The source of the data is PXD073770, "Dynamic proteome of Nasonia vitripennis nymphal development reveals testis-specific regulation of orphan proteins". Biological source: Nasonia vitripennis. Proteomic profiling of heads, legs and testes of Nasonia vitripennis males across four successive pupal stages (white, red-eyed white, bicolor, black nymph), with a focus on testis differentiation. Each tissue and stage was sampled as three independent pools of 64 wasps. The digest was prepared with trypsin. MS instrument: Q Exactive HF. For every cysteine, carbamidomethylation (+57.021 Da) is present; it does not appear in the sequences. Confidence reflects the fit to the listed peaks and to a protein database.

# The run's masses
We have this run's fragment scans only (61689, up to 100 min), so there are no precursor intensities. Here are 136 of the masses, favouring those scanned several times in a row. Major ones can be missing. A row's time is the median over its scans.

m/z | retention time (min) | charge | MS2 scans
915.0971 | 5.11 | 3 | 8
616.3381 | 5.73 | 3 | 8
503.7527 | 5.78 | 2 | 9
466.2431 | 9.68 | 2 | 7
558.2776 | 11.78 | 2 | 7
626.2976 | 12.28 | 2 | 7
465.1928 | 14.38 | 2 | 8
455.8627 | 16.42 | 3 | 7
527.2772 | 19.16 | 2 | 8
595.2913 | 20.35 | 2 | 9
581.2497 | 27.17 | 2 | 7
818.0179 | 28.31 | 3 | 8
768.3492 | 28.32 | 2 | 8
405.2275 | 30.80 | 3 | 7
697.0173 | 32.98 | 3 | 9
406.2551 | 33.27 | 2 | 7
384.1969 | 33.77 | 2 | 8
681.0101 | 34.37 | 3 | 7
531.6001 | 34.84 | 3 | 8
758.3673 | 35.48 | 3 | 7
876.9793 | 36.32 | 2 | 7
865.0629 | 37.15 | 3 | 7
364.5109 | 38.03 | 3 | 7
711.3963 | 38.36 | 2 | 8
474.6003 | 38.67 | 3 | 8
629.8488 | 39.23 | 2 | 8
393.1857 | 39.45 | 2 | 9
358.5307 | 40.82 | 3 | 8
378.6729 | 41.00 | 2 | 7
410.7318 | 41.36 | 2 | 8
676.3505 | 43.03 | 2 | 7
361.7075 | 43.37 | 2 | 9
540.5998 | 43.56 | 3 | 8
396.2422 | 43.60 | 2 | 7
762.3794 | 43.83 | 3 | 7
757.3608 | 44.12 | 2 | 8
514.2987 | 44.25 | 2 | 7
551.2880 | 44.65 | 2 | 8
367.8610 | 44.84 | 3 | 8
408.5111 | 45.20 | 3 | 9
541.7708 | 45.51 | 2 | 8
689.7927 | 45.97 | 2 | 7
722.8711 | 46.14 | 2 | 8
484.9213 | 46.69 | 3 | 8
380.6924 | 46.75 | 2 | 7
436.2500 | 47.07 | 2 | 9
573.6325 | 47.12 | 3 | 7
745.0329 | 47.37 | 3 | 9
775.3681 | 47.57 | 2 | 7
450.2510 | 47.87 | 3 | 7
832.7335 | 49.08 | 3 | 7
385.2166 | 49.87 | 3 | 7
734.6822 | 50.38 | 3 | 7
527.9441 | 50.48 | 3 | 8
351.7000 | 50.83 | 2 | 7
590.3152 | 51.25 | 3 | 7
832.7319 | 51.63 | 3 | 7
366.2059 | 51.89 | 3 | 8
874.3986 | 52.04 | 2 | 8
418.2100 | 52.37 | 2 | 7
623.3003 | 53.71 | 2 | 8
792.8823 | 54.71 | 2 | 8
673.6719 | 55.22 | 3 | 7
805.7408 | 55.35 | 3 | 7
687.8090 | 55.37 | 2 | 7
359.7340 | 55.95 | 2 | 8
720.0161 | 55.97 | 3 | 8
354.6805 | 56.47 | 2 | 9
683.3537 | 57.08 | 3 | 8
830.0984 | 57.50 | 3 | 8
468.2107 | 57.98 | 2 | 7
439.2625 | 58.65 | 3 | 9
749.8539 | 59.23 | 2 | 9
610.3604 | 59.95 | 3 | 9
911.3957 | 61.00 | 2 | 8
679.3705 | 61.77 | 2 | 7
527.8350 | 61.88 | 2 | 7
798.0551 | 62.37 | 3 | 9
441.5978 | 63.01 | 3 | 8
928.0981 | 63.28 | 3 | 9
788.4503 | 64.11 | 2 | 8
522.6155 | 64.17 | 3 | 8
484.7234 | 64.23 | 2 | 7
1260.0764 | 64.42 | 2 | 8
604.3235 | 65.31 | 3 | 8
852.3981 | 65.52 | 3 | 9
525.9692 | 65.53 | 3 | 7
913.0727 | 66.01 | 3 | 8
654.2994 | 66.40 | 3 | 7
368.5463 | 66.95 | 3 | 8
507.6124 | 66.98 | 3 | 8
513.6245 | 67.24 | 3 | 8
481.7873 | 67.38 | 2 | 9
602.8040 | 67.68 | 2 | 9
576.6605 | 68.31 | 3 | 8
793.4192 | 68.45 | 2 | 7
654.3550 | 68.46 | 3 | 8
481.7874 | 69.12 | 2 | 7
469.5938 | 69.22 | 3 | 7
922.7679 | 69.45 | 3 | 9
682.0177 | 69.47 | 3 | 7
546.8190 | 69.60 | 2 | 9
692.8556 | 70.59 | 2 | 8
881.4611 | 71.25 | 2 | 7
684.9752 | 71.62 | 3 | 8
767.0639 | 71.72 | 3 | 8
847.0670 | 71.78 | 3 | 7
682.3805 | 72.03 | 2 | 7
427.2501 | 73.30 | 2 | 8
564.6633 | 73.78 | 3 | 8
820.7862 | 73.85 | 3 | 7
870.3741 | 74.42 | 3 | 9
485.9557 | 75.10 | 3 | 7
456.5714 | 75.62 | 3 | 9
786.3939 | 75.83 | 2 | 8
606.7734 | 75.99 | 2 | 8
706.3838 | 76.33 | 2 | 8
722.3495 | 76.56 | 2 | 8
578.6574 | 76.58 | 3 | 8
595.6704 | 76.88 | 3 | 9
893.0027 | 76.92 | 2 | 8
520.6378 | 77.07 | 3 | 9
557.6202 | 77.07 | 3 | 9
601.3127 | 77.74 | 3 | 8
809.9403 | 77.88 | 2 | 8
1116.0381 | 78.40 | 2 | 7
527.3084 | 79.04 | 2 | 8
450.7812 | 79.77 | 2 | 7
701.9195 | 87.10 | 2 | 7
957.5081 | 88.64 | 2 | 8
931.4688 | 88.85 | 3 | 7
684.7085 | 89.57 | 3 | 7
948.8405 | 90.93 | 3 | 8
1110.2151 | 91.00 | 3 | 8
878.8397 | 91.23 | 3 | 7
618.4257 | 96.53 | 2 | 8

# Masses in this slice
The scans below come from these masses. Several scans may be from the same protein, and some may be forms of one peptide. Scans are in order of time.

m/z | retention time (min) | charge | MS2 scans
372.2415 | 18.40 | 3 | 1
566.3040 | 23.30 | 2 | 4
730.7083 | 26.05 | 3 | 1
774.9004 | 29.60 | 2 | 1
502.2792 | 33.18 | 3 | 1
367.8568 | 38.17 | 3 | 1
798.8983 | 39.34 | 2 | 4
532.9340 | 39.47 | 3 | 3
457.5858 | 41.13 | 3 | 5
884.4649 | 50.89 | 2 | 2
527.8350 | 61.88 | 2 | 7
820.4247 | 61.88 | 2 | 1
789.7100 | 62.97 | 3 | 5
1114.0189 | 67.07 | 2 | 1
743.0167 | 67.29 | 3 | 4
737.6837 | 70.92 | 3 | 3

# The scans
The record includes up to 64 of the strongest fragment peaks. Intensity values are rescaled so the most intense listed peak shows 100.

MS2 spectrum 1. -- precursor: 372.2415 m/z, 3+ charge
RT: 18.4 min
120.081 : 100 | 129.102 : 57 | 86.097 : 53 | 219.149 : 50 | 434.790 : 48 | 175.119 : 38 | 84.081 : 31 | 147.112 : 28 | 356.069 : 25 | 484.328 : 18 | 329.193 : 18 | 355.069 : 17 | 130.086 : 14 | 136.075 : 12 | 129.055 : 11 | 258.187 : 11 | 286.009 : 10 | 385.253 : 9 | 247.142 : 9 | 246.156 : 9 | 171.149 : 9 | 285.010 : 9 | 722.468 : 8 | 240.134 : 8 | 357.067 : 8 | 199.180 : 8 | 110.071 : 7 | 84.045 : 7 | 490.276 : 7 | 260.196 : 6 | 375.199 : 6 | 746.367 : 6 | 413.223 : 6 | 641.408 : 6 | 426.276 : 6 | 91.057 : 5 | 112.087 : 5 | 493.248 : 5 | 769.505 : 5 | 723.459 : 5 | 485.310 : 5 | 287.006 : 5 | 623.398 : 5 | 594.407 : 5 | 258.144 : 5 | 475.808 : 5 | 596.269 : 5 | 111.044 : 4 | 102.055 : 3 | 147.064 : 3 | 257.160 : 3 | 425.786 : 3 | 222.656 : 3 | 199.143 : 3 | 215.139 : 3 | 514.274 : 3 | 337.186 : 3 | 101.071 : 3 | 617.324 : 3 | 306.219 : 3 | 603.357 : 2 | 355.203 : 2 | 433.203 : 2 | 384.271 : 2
Best hit: FVVKRPIQK (99%)
Explained peaks: y1 147.11; y4 485.31; y5 641.41; y6 769.51; y6++ 385.25; y7++ 434.79; y8++ 484.33; b2 247.14; y1-H2O 129.10; y1-NH3 130.09; y2-H2O 257.16; y2-NH3 258.14; y7-NH3++ 426.28; b8-H2O++ 475.81; a2 219.15; int VV-CO 171.15; int VV 199.14; int VKR 384.27; immonium Q-NH3 84.05; immonium K-NH3 84.08; immonium L/I 86.10; immonium Q 101.07; immonium R-NH3 112.09; immonium F 120.08

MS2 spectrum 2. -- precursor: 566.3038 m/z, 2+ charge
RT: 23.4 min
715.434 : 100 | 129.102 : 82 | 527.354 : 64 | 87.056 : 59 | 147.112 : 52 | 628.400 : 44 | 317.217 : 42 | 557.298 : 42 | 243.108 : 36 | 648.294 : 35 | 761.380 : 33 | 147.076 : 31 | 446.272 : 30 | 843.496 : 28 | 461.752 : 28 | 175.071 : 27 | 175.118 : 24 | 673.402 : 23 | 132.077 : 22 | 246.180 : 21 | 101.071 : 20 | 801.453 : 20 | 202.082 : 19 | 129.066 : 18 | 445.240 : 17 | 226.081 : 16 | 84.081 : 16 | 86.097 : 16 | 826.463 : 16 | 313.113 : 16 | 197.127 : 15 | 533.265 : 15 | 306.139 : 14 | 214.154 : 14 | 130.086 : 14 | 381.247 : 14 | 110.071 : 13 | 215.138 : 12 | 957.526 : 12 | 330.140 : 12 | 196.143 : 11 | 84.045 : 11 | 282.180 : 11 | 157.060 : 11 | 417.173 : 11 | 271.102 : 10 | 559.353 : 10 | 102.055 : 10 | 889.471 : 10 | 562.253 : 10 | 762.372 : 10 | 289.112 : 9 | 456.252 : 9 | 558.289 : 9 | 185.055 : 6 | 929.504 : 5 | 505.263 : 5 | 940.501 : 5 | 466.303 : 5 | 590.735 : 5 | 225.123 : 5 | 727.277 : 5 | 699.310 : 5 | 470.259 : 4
Best hit: SSNQSTPIAVK (99%)
Explained peaks: y1 147.11; y2 246.18; y3 317.22; y5 527.35; y6 628.40; y7 715.43; y8 843.50; y9 957.53; b2 175.07; b3 289.11; b4 417.17; y1-H2O 129.10; y1-NH3 130.09; y8-NH3 826.46; y9-NH3 940.50; y9-H2O++ 470.26; b2-H2O 157.06; b3-H2O 271.10; a2 147.08; p-H2O++ 557.30; int SN 202.08; int NQ 243.11; int PIA 282.18; int SNQ 330.14; int PIAV 381.25; immonium Q-NH3 84.05; immonium K-NH3 84.08; immonium L/I 86.10; immonium N 87.06; immonium Q 101.07

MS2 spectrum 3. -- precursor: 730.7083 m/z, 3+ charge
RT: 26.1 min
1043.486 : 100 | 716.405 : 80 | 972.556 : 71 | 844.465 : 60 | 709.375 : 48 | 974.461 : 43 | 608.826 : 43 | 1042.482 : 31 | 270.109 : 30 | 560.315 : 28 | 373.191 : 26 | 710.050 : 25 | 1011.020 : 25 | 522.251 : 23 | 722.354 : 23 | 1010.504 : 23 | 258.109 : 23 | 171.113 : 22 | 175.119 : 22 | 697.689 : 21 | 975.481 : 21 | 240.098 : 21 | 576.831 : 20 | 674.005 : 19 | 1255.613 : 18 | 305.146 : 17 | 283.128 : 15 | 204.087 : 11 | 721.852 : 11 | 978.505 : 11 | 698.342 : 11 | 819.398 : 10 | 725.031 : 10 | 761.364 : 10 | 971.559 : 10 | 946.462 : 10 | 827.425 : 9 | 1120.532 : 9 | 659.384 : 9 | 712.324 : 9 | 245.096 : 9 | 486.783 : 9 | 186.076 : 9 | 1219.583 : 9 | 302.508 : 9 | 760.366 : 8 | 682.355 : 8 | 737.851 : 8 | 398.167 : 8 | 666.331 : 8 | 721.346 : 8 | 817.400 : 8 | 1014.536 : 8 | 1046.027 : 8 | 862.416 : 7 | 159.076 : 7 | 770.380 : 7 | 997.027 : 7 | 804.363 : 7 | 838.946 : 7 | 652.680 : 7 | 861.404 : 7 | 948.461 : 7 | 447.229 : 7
Best hit: VAGGNDKQGFPM[+15.9949]KQGVLTNGR (99%)
Explained peaks: y1 175.12; y4 447.23; y5 560.32; y6 659.38; y7 716.41; y8 844.47; y9 972.56; y9++ 486.78; y11++ 608.83; y12++ 682.36; y15++ 838.95; y19++ 1010.50; y19+++ 674.01; y20++ 1046.03; y20+++ 697.69; b2 171.11; b8 770.38; b10 974.46; b14++ 737.85; y8-NH3 827.43; y11-CH4SO++ 576.83; y19-CH4SO++ 978.51; p-CH4SO+++ 709.38; p-NH3+++ 725.03; int PM[+15.9949]K 373.19

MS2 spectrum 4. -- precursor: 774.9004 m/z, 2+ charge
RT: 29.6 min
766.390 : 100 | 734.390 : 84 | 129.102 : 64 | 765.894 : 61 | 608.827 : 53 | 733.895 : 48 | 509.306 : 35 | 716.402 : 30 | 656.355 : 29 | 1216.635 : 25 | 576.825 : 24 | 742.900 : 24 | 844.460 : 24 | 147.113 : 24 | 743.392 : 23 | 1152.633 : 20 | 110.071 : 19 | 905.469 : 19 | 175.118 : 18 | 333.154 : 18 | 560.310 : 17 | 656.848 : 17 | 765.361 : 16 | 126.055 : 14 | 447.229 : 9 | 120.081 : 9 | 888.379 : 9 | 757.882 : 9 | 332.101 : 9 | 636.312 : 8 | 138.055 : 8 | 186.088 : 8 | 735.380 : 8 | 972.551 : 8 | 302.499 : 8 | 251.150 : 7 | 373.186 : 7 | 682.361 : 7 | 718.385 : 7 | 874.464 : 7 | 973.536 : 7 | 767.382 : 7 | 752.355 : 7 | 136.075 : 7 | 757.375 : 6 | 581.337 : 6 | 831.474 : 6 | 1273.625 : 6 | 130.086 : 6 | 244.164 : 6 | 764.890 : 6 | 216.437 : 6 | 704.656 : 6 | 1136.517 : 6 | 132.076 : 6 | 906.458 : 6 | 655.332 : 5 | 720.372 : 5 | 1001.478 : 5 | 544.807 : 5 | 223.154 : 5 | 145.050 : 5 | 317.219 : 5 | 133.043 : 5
Relative to scan 3, the neutral mass is about 641.32 Da lighter. The peaks in common include scan 3's y1, y4, y5, y7, y8, y9, y11++ and y12++. Shifted by that mass: that scan's b10 to 333.15 (b3 here).
Best hit: QGFPM[+15.9949]KQGVLTNGR (99%)
Explained peaks: y1 175.12; y4 447.23; y5 560.31; y7 716.40; y8 844.46; y9 972.55; y11 1216.64; y11++ 608.83; y12++ 682.36; b2 186.09; b3 333.15; y11-CH4SO++ 576.83; p-CH4SO++ 742.90; p-H2O++ 765.89; p-NH3++ 766.39; int PM[+15.9949]K 373.19; immonium F 120.08

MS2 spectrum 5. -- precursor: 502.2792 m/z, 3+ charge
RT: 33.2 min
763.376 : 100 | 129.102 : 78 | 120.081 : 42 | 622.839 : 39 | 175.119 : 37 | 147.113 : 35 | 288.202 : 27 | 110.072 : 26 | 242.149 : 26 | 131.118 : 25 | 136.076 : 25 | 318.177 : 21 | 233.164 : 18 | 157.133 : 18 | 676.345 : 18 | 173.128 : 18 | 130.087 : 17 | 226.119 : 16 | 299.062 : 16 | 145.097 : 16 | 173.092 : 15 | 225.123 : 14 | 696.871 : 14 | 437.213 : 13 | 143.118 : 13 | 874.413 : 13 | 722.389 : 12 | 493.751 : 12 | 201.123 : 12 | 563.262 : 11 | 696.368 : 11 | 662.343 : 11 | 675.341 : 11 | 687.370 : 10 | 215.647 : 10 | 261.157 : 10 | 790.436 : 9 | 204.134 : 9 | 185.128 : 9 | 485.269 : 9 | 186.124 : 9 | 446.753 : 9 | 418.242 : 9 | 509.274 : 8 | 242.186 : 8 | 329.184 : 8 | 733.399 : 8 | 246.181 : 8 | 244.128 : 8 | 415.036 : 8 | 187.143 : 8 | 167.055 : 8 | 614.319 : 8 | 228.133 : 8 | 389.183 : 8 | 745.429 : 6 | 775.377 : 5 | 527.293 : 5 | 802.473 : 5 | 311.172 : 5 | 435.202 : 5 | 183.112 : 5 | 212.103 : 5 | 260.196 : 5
Best hit: LFNLTKQDDVRR (65%); else another sequence or form (35%)
Explained peaks: y1 175.12; y3++ 215.65; y8++ 509.27; y10++ 622.84; y11++ 696.37; b2 261.16; y10-NH3++ 614.32; y11-H2O++ 687.37; a2 233.16; immonium F 120.08; y11++ M+1 696.87
Probably mixed in: LQSLQMER [z=2] - b2 242.15; y3 435.20; y4 563.26; y5 676.35; y6 763.38

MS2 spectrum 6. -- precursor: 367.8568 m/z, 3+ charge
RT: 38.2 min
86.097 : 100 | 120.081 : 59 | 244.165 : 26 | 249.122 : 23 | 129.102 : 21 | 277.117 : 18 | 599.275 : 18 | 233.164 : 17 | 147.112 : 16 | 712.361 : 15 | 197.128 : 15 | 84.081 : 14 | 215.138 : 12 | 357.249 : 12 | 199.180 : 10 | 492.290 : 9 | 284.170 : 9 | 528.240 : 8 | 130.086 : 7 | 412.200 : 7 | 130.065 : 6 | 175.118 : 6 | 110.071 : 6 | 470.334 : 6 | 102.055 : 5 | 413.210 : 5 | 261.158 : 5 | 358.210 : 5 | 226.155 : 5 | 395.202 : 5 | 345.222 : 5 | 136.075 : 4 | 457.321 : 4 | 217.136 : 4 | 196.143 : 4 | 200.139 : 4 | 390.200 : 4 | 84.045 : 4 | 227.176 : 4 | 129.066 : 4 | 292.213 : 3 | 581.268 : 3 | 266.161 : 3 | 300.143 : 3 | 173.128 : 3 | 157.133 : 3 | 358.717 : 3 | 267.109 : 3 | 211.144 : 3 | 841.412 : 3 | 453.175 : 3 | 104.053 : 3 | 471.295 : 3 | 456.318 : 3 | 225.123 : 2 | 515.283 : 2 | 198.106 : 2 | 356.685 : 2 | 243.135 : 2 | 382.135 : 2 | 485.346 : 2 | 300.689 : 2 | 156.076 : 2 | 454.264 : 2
Best hit: LFEIADEHK (99%)
Explained peaks: y1 147.11; y2 284.17; y3 413.21; y4 528.24; y5 599.28; y5++ 300.14; y6 712.36; y6++ 356.69; y7 841.41; b2 261.16; b3 390.20; y1-H2O 129.10; y1-NH3 130.09; y2-H2O 266.16; y3-H2O 395.20; y3-H2O++ 198.11; y5-H2O 581.27; y7-H2O++ 412.20; a2 233.16; int EI-CO 215.14; int EI-H2O 225.12; int EI 243.14; int FE-CO 249.12; int EH 267.11; int FE 277.12; int DEH 382.14; immonium E-H2O 84.05; immonium K-NH3 84.08; immonium L/I 86.10; immonium E 102.06; immonium H 110.07; immonium F 120.08

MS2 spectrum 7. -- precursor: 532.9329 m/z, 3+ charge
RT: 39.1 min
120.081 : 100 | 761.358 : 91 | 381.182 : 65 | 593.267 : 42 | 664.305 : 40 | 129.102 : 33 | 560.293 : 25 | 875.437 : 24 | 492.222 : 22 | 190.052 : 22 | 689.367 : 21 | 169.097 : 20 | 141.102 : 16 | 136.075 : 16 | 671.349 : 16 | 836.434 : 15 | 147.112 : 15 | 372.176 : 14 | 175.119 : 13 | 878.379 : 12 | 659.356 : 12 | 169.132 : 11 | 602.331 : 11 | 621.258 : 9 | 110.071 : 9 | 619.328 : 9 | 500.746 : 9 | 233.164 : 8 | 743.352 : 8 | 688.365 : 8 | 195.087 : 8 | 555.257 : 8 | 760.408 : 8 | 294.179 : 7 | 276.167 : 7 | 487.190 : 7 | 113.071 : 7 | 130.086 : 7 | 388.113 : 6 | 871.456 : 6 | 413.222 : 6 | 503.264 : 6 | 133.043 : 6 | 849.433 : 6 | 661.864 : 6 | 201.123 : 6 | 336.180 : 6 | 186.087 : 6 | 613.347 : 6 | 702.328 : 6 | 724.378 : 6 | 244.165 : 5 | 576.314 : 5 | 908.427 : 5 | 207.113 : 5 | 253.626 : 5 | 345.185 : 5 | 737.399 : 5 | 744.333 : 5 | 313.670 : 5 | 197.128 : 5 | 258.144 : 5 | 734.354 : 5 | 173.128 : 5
Best hit: M[+15.9949]KLNVSFPATGCQK (99%)
Explained peaks: y1 147.11; y4 492.22; y5 593.27; y6 664.31; y7 761.36; y7++ 381.18; y8 908.43; b4 503.26; b5 602.33; b6 689.37; b6++ 345.19; b7 836.43; y1-H2O 129.10; y1-NH3 130.09; y2-NH3 258.14; y7-H2O 743.35; y7-NH3 744.33; y7-H2O++ 372.18; b6-H2O 671.35; b6-H2O++ 336.18; int PA-CO 141.10; int PA 169.10; immonium F 120.08; immonium C(cam) 133.04

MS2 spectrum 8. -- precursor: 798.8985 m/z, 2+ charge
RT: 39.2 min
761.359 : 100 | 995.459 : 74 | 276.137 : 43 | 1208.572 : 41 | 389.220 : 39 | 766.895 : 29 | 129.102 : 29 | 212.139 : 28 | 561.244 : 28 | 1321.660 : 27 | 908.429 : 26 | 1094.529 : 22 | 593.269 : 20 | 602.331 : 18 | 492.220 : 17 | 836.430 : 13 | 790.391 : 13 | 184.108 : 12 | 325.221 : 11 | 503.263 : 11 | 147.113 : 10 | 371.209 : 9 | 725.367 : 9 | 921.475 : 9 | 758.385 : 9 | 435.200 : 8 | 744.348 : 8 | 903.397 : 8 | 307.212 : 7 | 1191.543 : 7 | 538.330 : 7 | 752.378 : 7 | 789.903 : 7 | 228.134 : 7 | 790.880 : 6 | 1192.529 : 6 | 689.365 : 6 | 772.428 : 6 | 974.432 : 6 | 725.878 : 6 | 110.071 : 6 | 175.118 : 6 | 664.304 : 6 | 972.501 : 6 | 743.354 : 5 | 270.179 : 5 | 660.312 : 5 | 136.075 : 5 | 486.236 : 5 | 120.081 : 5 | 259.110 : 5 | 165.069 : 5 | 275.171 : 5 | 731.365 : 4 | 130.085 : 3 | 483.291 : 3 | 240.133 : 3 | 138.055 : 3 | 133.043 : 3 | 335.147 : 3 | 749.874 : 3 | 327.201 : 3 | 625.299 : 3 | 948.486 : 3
The same neutral mass as scan 7, at another charge and at about the same time. Shared peaks include scan 7's b6, b7, y1, y4, y5, y6, y7 and y8.
Best hit: M[+15.9949]KLNVSFPATGCQK (99%)
Explained peaks: y1 147.11; y2 275.17; y3 435.20; y4 492.22; y5 593.27; y6 664.30; y7 761.36; y8 908.43; y9 995.46; y10 1094.53; y11 1208.57; y12 1321.66; b2 276.14; b3 389.22; b4 503.26; b5 602.33; b6 689.37; b7 836.43; y1-H2O 129.10; y1-NH3 130.09; y7-H2O 743.35; y11-NH3 1191.54; b2-CH4SO 212.14; b2-NH3 259.11; b3-CH4SO 325.22; b3-H2O 371.21; b4-NH3 486.24; b5-CH4SO 538.33; b7-CH4SO 772.43; p-CH4SO++ 766.90; int LN 228.13; int LNV 327.20; immonium F 120.08; immonium C(cam) 133.04

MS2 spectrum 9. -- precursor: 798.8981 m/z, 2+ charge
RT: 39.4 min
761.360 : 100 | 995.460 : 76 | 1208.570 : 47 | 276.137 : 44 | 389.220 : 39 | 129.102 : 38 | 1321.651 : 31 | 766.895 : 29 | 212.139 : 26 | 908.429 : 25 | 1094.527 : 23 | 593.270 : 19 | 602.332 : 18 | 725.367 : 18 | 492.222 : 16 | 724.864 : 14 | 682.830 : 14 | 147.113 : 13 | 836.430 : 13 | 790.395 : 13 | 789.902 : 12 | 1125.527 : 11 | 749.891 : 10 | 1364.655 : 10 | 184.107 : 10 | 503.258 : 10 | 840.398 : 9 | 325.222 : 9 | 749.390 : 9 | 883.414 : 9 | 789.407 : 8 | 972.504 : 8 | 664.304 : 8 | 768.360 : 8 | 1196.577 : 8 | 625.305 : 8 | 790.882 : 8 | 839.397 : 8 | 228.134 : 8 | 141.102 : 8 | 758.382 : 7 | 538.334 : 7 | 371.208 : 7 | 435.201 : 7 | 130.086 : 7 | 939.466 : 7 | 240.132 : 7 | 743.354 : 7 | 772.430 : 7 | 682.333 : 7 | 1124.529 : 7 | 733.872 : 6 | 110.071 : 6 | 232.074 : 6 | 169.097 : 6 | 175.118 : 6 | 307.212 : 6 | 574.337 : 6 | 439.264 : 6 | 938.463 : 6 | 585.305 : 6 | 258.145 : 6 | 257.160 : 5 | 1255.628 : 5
Same precursor as scan 8 and at about the same time. The peaks in common include that scan's y5, y6, y7, y8, y9, y10, y11 and y12.
Best hit: M[+15.9949]KLNVSFPATGCQK (99%)
Explained peaks: y1 147.11; y3 435.20; y4 492.22; y5 593.27; y6 664.30; y7 761.36; y8 908.43; y9 995.46; y10 1094.53; y11 1208.57; y12 1321.65; b2 276.14; b3 389.22; b4 503.26; b5 602.33; b7 836.43; y1-H2O 129.10; y1-NH3 130.09; y2-H2O 257.16; y2-NH3 258.15; y7-H2O 743.35; b2-CH4SO 212.14; b3-CH4SO 325.22; b3-H2O 371.21; b4-CH4SO 439.26; b5-CH4SO 538.33; b5-NH3 585.31; b7-CH4SO 772.43; a5 574.34; p-CH4SO++ 766.90; int PA-CO 141.10; int PA 169.10; int LN 228.13

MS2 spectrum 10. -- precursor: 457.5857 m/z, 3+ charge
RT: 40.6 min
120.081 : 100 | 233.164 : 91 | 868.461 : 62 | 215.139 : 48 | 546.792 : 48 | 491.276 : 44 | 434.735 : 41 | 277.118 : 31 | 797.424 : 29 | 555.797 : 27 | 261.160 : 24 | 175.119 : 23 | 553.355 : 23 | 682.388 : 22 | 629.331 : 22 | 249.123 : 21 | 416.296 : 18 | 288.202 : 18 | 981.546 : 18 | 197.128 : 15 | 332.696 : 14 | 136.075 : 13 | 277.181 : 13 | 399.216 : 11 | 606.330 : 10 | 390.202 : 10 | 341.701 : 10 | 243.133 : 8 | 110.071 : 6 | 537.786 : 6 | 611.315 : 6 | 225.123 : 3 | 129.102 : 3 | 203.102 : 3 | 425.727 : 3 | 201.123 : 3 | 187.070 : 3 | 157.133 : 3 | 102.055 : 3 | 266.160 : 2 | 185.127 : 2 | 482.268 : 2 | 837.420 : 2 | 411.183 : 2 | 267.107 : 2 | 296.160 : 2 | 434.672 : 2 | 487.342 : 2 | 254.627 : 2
Compared with scan 6, the neutral mass is about 269.19 Da heavier. Shared peaks include that scan's b2 and b3. Moved by the same mass, divided by the ion's charge: scan 6's y1 to 416.30 (y3 here), y2 to 553.36 (y4 here), y4 to 797.42 (y6 here), y5 to 868.46 (y7 here), y5++ to 434.74 (y7++ here).
Best hit: LFEIADEHKLR (99%)
Explained peaks: y1 175.12; y2 288.20; y3 416.30; y4 553.36; y4++ 277.18; y5++ 341.70; y6 797.42; y6++ 399.22; y7 868.46; y7++ 434.74; y8 981.55; y8++ 491.28; y9++ 555.80; y10++ 629.33; b2 261.16; b3 390.20; y5-H2O++ 332.70; y7-H2O++ 425.73; y8-H2O++ 482.27; y9-H2O++ 546.79; a2 233.16; int IA-CO 157.13; int IA 185.13; int AD 187.07; int EI-CO 215.14; int EI-H2O 225.12; int EI 243.13; int FE-CO 249.12; int HK 266.16; int EH 267.11; int FE 277.12; immonium E 102.06; immonium H 110.07; immonium F 120.08

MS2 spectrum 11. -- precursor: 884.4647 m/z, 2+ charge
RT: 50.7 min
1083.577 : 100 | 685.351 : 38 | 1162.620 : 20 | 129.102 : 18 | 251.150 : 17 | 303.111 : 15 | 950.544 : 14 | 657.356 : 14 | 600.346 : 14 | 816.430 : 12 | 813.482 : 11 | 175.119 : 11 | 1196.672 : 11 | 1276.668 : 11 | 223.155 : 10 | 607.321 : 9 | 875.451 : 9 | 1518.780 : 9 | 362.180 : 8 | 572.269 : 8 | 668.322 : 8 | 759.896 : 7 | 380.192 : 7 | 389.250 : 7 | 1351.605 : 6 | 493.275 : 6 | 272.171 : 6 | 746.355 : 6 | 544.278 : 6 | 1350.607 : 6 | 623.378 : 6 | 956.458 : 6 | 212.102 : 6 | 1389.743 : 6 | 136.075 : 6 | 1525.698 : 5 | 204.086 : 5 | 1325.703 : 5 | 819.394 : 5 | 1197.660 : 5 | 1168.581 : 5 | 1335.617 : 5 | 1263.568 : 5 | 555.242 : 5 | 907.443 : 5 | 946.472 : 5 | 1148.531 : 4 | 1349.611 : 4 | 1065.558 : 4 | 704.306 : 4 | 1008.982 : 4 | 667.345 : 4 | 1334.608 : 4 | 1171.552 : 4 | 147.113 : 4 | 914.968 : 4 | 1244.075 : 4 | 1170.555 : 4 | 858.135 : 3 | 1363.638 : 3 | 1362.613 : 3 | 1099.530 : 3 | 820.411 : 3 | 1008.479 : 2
Best hit: KGEQEIPGLTDTNIPR (99%)
Explained peaks: y1 175.12; y2 272.17; y5 600.35; y7 816.43; y10 1083.58; y11 1196.67; y12 1325.70; y15++ 820.41; b5 572.27; b6 685.35; b11 1168.58; y10-H2O 1065.56; b5-NH3 555.24; b6-H2O 667.35; b6-NH3 668.32; a6 657.36; p-H2O++ 875.45
Probably mixed in: HLEINPDHPVIDTLR [z=2] - b2 251.15; b3 380.19; y3 389.25; b4 493.28; b5 607.32; y7 813.48; b7 819.39; y8 950.54; b8 956.46; y10 1162.62; y11 1276.67; y12 1389.74; y13 1518.78

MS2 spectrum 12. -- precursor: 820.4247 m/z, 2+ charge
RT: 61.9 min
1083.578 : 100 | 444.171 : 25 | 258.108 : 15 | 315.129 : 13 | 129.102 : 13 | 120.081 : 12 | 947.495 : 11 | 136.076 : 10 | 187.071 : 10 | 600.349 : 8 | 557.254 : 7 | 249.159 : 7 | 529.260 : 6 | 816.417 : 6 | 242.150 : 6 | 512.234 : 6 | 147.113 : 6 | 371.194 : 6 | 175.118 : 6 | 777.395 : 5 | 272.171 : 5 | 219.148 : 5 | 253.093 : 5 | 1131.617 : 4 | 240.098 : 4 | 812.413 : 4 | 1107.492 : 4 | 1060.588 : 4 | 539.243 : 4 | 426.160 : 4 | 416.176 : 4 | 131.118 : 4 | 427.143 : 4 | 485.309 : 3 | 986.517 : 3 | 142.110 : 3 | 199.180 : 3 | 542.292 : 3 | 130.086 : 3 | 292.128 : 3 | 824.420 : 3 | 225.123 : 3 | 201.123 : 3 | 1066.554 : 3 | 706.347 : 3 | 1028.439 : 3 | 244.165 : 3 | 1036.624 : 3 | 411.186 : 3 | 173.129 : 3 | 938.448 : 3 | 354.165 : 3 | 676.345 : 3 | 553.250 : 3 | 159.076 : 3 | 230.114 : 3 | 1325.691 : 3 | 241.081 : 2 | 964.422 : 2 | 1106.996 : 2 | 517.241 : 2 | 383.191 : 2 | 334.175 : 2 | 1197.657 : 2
Compared with scan 11, the neutral mass is about 128.08 Da lighter. The peaks in common include scan 11's y1, y2, y5, y7, y10 and y12.
Best hit: GEQEIPGLTDTNIPR (90%)
Explained peaks: y1 175.12; y2 272.17; y5 600.35; y7 816.42; y9 986.52; y10 1083.58; y10++ 542.29; y12 1325.69; b2 187.07; b3 315.13; b4 444.17; b5 557.25; b8 824.42; y10-NH3 1066.55; b4-H2O 426.16; b4-NH3 427.14; b5-H2O 539.24; a2 159.08; a4 416.18; a5 529.26; int EQ-CO 230.11; int EQ-H2O 240.10; int EQ 258.11; int QEI 371.19
Probably mixed in: YGAAM[+15.9949]ALGIACAGTGLK [z=2] - y1 147.11; b3 292.13; y8 777.40; y10 947.50; y12 1131.62

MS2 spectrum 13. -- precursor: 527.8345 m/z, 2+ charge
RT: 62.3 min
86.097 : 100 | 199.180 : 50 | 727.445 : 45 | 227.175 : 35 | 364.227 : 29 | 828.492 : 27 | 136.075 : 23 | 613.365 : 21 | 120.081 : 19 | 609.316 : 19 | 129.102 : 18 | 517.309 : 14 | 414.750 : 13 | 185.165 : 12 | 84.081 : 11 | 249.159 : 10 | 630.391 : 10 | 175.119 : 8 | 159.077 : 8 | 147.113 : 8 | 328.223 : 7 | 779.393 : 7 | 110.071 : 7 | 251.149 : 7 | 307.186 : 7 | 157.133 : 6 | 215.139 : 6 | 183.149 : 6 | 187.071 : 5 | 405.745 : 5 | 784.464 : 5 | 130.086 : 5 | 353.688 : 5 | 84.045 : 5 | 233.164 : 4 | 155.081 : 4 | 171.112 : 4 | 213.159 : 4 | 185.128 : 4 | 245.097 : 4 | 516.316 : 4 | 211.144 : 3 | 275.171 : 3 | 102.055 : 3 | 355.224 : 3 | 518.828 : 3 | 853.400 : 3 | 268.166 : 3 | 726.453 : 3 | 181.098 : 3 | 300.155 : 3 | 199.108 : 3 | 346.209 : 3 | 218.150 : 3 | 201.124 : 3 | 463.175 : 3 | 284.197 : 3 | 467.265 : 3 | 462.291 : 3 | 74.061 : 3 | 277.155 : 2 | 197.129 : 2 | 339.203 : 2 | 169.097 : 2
Best hit: LITPLTLQR (99%)
Explained peaks: y1 175.12; y4 517.31; y5 630.39; y6 727.45; y6++ 364.23; y7 828.49; y7++ 414.75; b2 227.18; b3 328.22; y5-NH3 613.37; y5-NH3++ 307.19; y6-H2O++ 355.22; y7-H2O++ 405.75; y8-H2O++ 462.29; a2 199.18; p-H2O++ 518.83; int TP-CO 171.11; int TP-H2O 181.10; int PL-CO 183.15; int IT-H2O 197.13; int TP 199.11; int PL 211.14; int IT 215.14; immonium T 74.06; immonium Q-NH3 84.05; immonium L/I 86.10
Probably mixed in: IHLMNPM[+15.9949]IPGLAGAK [z=3] - y1 147.11; y2 218.15; b2 251.15; y3 275.17; y4 346.21; y6 516.32; b5 609.32; y8 726.45; b7 853.40

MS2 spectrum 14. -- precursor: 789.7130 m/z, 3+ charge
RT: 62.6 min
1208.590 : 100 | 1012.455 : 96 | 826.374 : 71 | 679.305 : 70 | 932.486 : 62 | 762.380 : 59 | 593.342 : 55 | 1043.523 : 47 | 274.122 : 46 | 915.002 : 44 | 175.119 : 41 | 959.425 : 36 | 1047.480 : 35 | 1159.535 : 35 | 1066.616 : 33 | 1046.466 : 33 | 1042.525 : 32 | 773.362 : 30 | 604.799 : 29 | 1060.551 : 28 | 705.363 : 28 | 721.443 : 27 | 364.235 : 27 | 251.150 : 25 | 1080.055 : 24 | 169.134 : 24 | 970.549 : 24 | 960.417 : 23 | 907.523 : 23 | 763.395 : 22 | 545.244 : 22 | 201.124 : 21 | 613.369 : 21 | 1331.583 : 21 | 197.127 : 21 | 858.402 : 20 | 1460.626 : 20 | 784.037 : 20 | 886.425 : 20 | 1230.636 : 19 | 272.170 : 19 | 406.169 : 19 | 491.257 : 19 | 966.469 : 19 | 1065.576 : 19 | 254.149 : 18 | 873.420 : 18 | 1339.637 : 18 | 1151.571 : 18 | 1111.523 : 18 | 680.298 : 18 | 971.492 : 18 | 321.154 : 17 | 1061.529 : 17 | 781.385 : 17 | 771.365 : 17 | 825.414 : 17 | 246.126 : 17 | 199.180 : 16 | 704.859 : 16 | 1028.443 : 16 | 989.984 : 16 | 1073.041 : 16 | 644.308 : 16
Best hit: RMGAEVEADSLGDEWKGYVVR (90%)
Explained peaks: y1 175.12; y5 593.34; y6 721.44; y7 907.52; y9 1151.57; y10 1208.59; y10++ 604.80; y12++ 704.86; y13++ 762.38; b5 545.24; b6 644.31; b7 773.36; b9 959.43; b10 1046.47; b11 1159.54; b13 1331.58; b14 1460.63; b19++ 1047.48; b8-H2O 826.37; b10-H2O 1028.44; p-NH3+++ 784.04; y12++ M+1 705.36

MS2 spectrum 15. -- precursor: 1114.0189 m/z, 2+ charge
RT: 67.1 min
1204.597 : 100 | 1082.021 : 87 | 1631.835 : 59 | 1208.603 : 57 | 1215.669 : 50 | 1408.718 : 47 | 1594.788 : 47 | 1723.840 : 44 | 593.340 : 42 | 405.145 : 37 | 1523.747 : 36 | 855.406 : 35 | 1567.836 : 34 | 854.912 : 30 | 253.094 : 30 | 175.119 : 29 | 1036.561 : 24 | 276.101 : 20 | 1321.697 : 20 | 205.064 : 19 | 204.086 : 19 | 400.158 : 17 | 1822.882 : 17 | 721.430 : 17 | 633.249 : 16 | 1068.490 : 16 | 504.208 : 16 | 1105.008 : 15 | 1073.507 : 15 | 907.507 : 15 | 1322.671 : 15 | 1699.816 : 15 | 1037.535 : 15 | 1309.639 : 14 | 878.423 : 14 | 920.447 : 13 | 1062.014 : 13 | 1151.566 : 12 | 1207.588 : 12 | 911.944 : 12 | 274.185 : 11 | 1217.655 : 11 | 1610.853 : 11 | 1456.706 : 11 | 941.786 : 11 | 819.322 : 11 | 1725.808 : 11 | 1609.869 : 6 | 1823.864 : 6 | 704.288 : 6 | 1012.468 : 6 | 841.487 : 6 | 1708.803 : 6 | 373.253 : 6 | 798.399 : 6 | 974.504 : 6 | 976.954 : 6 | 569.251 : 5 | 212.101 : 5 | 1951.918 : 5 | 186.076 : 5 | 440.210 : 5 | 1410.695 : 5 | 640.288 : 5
Against scan 14, this peptide measures about 140.09 Da lighter. Shared peaks include that scan's y1, y5, y6, y7, y9 and y10. Moved by the same mass: scan 14's b5 to 405.15 (b4 here), b6 to 504.21 (b5 here), b9 to 819.32 (b8 here).
Best hit: M[+15.9949]GAEVEADSLGDEWKGYVVR (99%)
Explained peaks: y1 175.12; y2 274.19; y3 373.25; y5 593.34; y6 721.43; y7 907.51; y8 1036.56; y9 1151.57; y10 1208.60; y11 1321.70; y12 1408.72; y13 1523.75; y14 1594.79; y15 1723.84; y16 1822.88; y16++ 911.94; y17 1951.92; b2 205.06; b3 276.10; b4 405.15; b5 504.21; b6 633.25; b7 704.29; b8 819.32; b3-CH4SO 212.10; b5-CH4SO 440.21; b6-CH4SO 569.25; b7-CH4SO 640.29; p-CH4SO++ 1082.02; p-H2O++ 1105.01

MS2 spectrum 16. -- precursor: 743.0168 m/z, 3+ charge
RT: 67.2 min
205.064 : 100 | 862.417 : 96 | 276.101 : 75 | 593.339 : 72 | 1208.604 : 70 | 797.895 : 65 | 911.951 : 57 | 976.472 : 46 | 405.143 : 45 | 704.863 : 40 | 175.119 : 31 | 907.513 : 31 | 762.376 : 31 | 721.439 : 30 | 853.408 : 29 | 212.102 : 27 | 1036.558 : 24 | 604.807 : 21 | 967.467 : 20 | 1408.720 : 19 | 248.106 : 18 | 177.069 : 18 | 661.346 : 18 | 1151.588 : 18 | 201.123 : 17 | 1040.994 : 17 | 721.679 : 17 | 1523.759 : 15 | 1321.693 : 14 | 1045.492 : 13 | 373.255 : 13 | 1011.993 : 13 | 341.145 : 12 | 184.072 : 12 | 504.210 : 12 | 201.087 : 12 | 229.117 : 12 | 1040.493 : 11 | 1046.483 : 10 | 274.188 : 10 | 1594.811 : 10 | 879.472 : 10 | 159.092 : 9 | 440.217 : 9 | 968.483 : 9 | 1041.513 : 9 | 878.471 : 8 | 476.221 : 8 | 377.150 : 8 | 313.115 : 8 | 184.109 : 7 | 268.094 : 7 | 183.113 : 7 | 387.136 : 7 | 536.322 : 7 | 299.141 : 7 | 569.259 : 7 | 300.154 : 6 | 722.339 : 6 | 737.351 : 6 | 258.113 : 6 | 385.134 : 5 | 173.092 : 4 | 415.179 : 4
Same neutral mass as scan 15, at another charge and at about the same time. Recurring here: that scan's y7, y8, y9, y10, y11, y12, y13 and y16++.
Best hit: M[+15.9949]GAEVEADSLGDEWKGYVVR (99%)
Explained peaks: y1 175.12; y2 274.19; y3 373.26; y4 536.32; y5 593.34; y6 721.44; y7 907.51; y8 1036.56; y9 1151.59; y10 1208.60; y10++ 604.81; y11 1321.69; y11++ 661.35; y12 1408.72; y12++ 704.86; y13 1523.76; y13++ 762.38; y14++ 797.90; y15++ 862.42; y16++ 911.95; y17++ 976.47; y18++ 1011.99; y19++ 1040.49; b2 205.06; b3 276.10; b4 405.14; b5 504.21; y15-H2O++ 853.41; y17-H2O++ 967.47; b3-CH4SO 212.10; b4-CH4SO 341.15; b4-H2O 387.14; b6-CH4SO 569.26; a2 177.07; a3 248.11; a4 377.15; p-CH4SO+++ 721.68; int AE-CO 173.09; int SL-H2O 183.11; int AE 201.09; int SL 201.12; int EV 229.12; int AEV 300.15; int VEAD 415.18; immonium W 159.09; y19++ M+1 1040.99

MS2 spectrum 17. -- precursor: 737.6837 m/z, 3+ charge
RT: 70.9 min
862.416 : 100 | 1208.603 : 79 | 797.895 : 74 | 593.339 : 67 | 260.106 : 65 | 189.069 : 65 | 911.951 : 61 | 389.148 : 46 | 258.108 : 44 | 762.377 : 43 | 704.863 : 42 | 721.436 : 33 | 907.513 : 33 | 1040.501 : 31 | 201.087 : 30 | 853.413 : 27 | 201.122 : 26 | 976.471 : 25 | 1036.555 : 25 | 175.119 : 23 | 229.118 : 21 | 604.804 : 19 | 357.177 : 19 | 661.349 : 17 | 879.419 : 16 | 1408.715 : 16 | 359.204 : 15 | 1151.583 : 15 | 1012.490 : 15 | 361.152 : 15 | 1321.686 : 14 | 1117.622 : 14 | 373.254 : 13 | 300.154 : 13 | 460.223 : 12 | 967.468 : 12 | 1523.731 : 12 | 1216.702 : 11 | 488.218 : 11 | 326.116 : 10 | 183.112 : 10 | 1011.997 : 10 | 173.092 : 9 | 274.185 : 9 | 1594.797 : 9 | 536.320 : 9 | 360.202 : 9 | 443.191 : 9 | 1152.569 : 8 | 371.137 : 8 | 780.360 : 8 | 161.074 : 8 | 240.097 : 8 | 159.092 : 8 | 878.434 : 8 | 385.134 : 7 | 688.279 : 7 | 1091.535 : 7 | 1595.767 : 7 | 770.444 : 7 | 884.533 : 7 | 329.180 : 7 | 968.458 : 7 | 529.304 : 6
Relative to scan 15, the neutral mass is about 15.99 Da lighter. Shared peaks include scan 15's y6, y7, y8, y9, y10, y11, y12 and y16++. Moved by the same mass: that scan's b2 to 189.07, b3 to 260.11, b4 to 389.15, b5 to 488.22.
Best hit: MGAEVEADSLGDEWKGYVVR (99%)
Explained peaks: y1 175.12; y2 274.19; y3 373.25; y4 536.32; y5 593.34; y6 721.44; y7 907.51; y8 1036.56; y9 1151.58; y10 1208.60; y10++ 604.80; y11 1321.69; y11++ 661.35; y12 1408.72; y12++ 704.86; y13++ 762.38; y14++ 797.90; y15++ 862.42; y16++ 911.95; y17++ 976.47; y18++ 1012.00; y19++ 1040.50; b2 189.07; b3 260.11; b4 389.15; b5 488.22; y15-H2O++ 853.41; y17-H2O++ 967.47; b4-H2O 371.14; a2 161.07; a4 361.15; a5 460.22; int AE-CO 173.09; int SL-H2O 183.11; int AE 201.09; int SL 201.12; int EV 229.12; int GAE-H2O 240.10; int GAE 258.11; int AEV 300.15; int GAEV 357.18; immonium W 159.09; y18++ M+1 1012.49

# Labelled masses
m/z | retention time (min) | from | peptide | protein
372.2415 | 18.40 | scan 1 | FVVKRPIQK | 40S ribosomal protein S6 (A0A7M7G153)
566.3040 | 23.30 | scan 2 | SSNQSTPIAVK | 40S ribosomal protein S6 (A0A7M7G153)
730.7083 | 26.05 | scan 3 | VAGGNDKQGFPM[+15.9949]KQGVLTNGR | 40S ribosomal protein S6 (A0A7M7G153)
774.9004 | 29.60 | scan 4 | QGFPM[+15.9949]KQGVLTNGR | 40S ribosomal protein S6 (A0A7M7G153)
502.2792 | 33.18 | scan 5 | LFNLTKQDDVRR (uncertain) | 40S ribosomal protein S6 (A0A7M7G153), if the peptide is right
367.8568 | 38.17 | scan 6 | LFEIADEHK | 40S ribosomal protein S6 (A0A7M7G153)
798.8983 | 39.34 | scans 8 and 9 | M[+15.9949]KLNVSFPATGCQK | 40S ribosomal protein S6 (A0A7M7G153)
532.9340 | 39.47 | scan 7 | M[+15.9949]KLNVSFPATGCQK | 40S ribosomal protein S6 (A0A7M7G153)
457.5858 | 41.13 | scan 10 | LFEIADEHKLR | 40S ribosomal protein S6 (A0A7M7G153)
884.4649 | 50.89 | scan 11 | KGEQEIPGLTDTNIPR | 40S ribosomal protein S6 (A0A7M7G153)
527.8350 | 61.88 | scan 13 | LITPLTLQR | 40S ribosomal protein S6 (A0A7M7G153)
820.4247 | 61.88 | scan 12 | GEQEIPGLTDTNIPR | 40S ribosomal protein S6 (A0A7M7G153)
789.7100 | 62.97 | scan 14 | RMGAEVEADSLGDEWKGYVVR | 40S ribosomal protein S6 (A0A7M7G153)
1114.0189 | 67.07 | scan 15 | M[+15.9949]GAEVEADSLGDEWKGYVVR | 40S ribosomal protein S6 (A0A7M7G153)
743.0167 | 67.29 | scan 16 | M[+15.9949]GAEVEADSLGDEWKGYVVR | 40S ribosomal protein S6 (A0A7M7G153)
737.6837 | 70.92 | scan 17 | MGAEVEADSLGDEWKGYVVR | 40S ribosomal protein S6 (A0A7M7G153)

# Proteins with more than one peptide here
- Scans 1, 2, 3, 4, 6, 7, 8, 9, 10, 11, 12, 13, 14, 15, 16 and 17: 12 peptides of 40S ribosomal protein S6 (100118087, A0A7M7G153). These scans cover residues 1-25, 31-72, 116-131, 156-164, 179-187 and 241-251 of its 251 residues. Scan 5 may belong here too.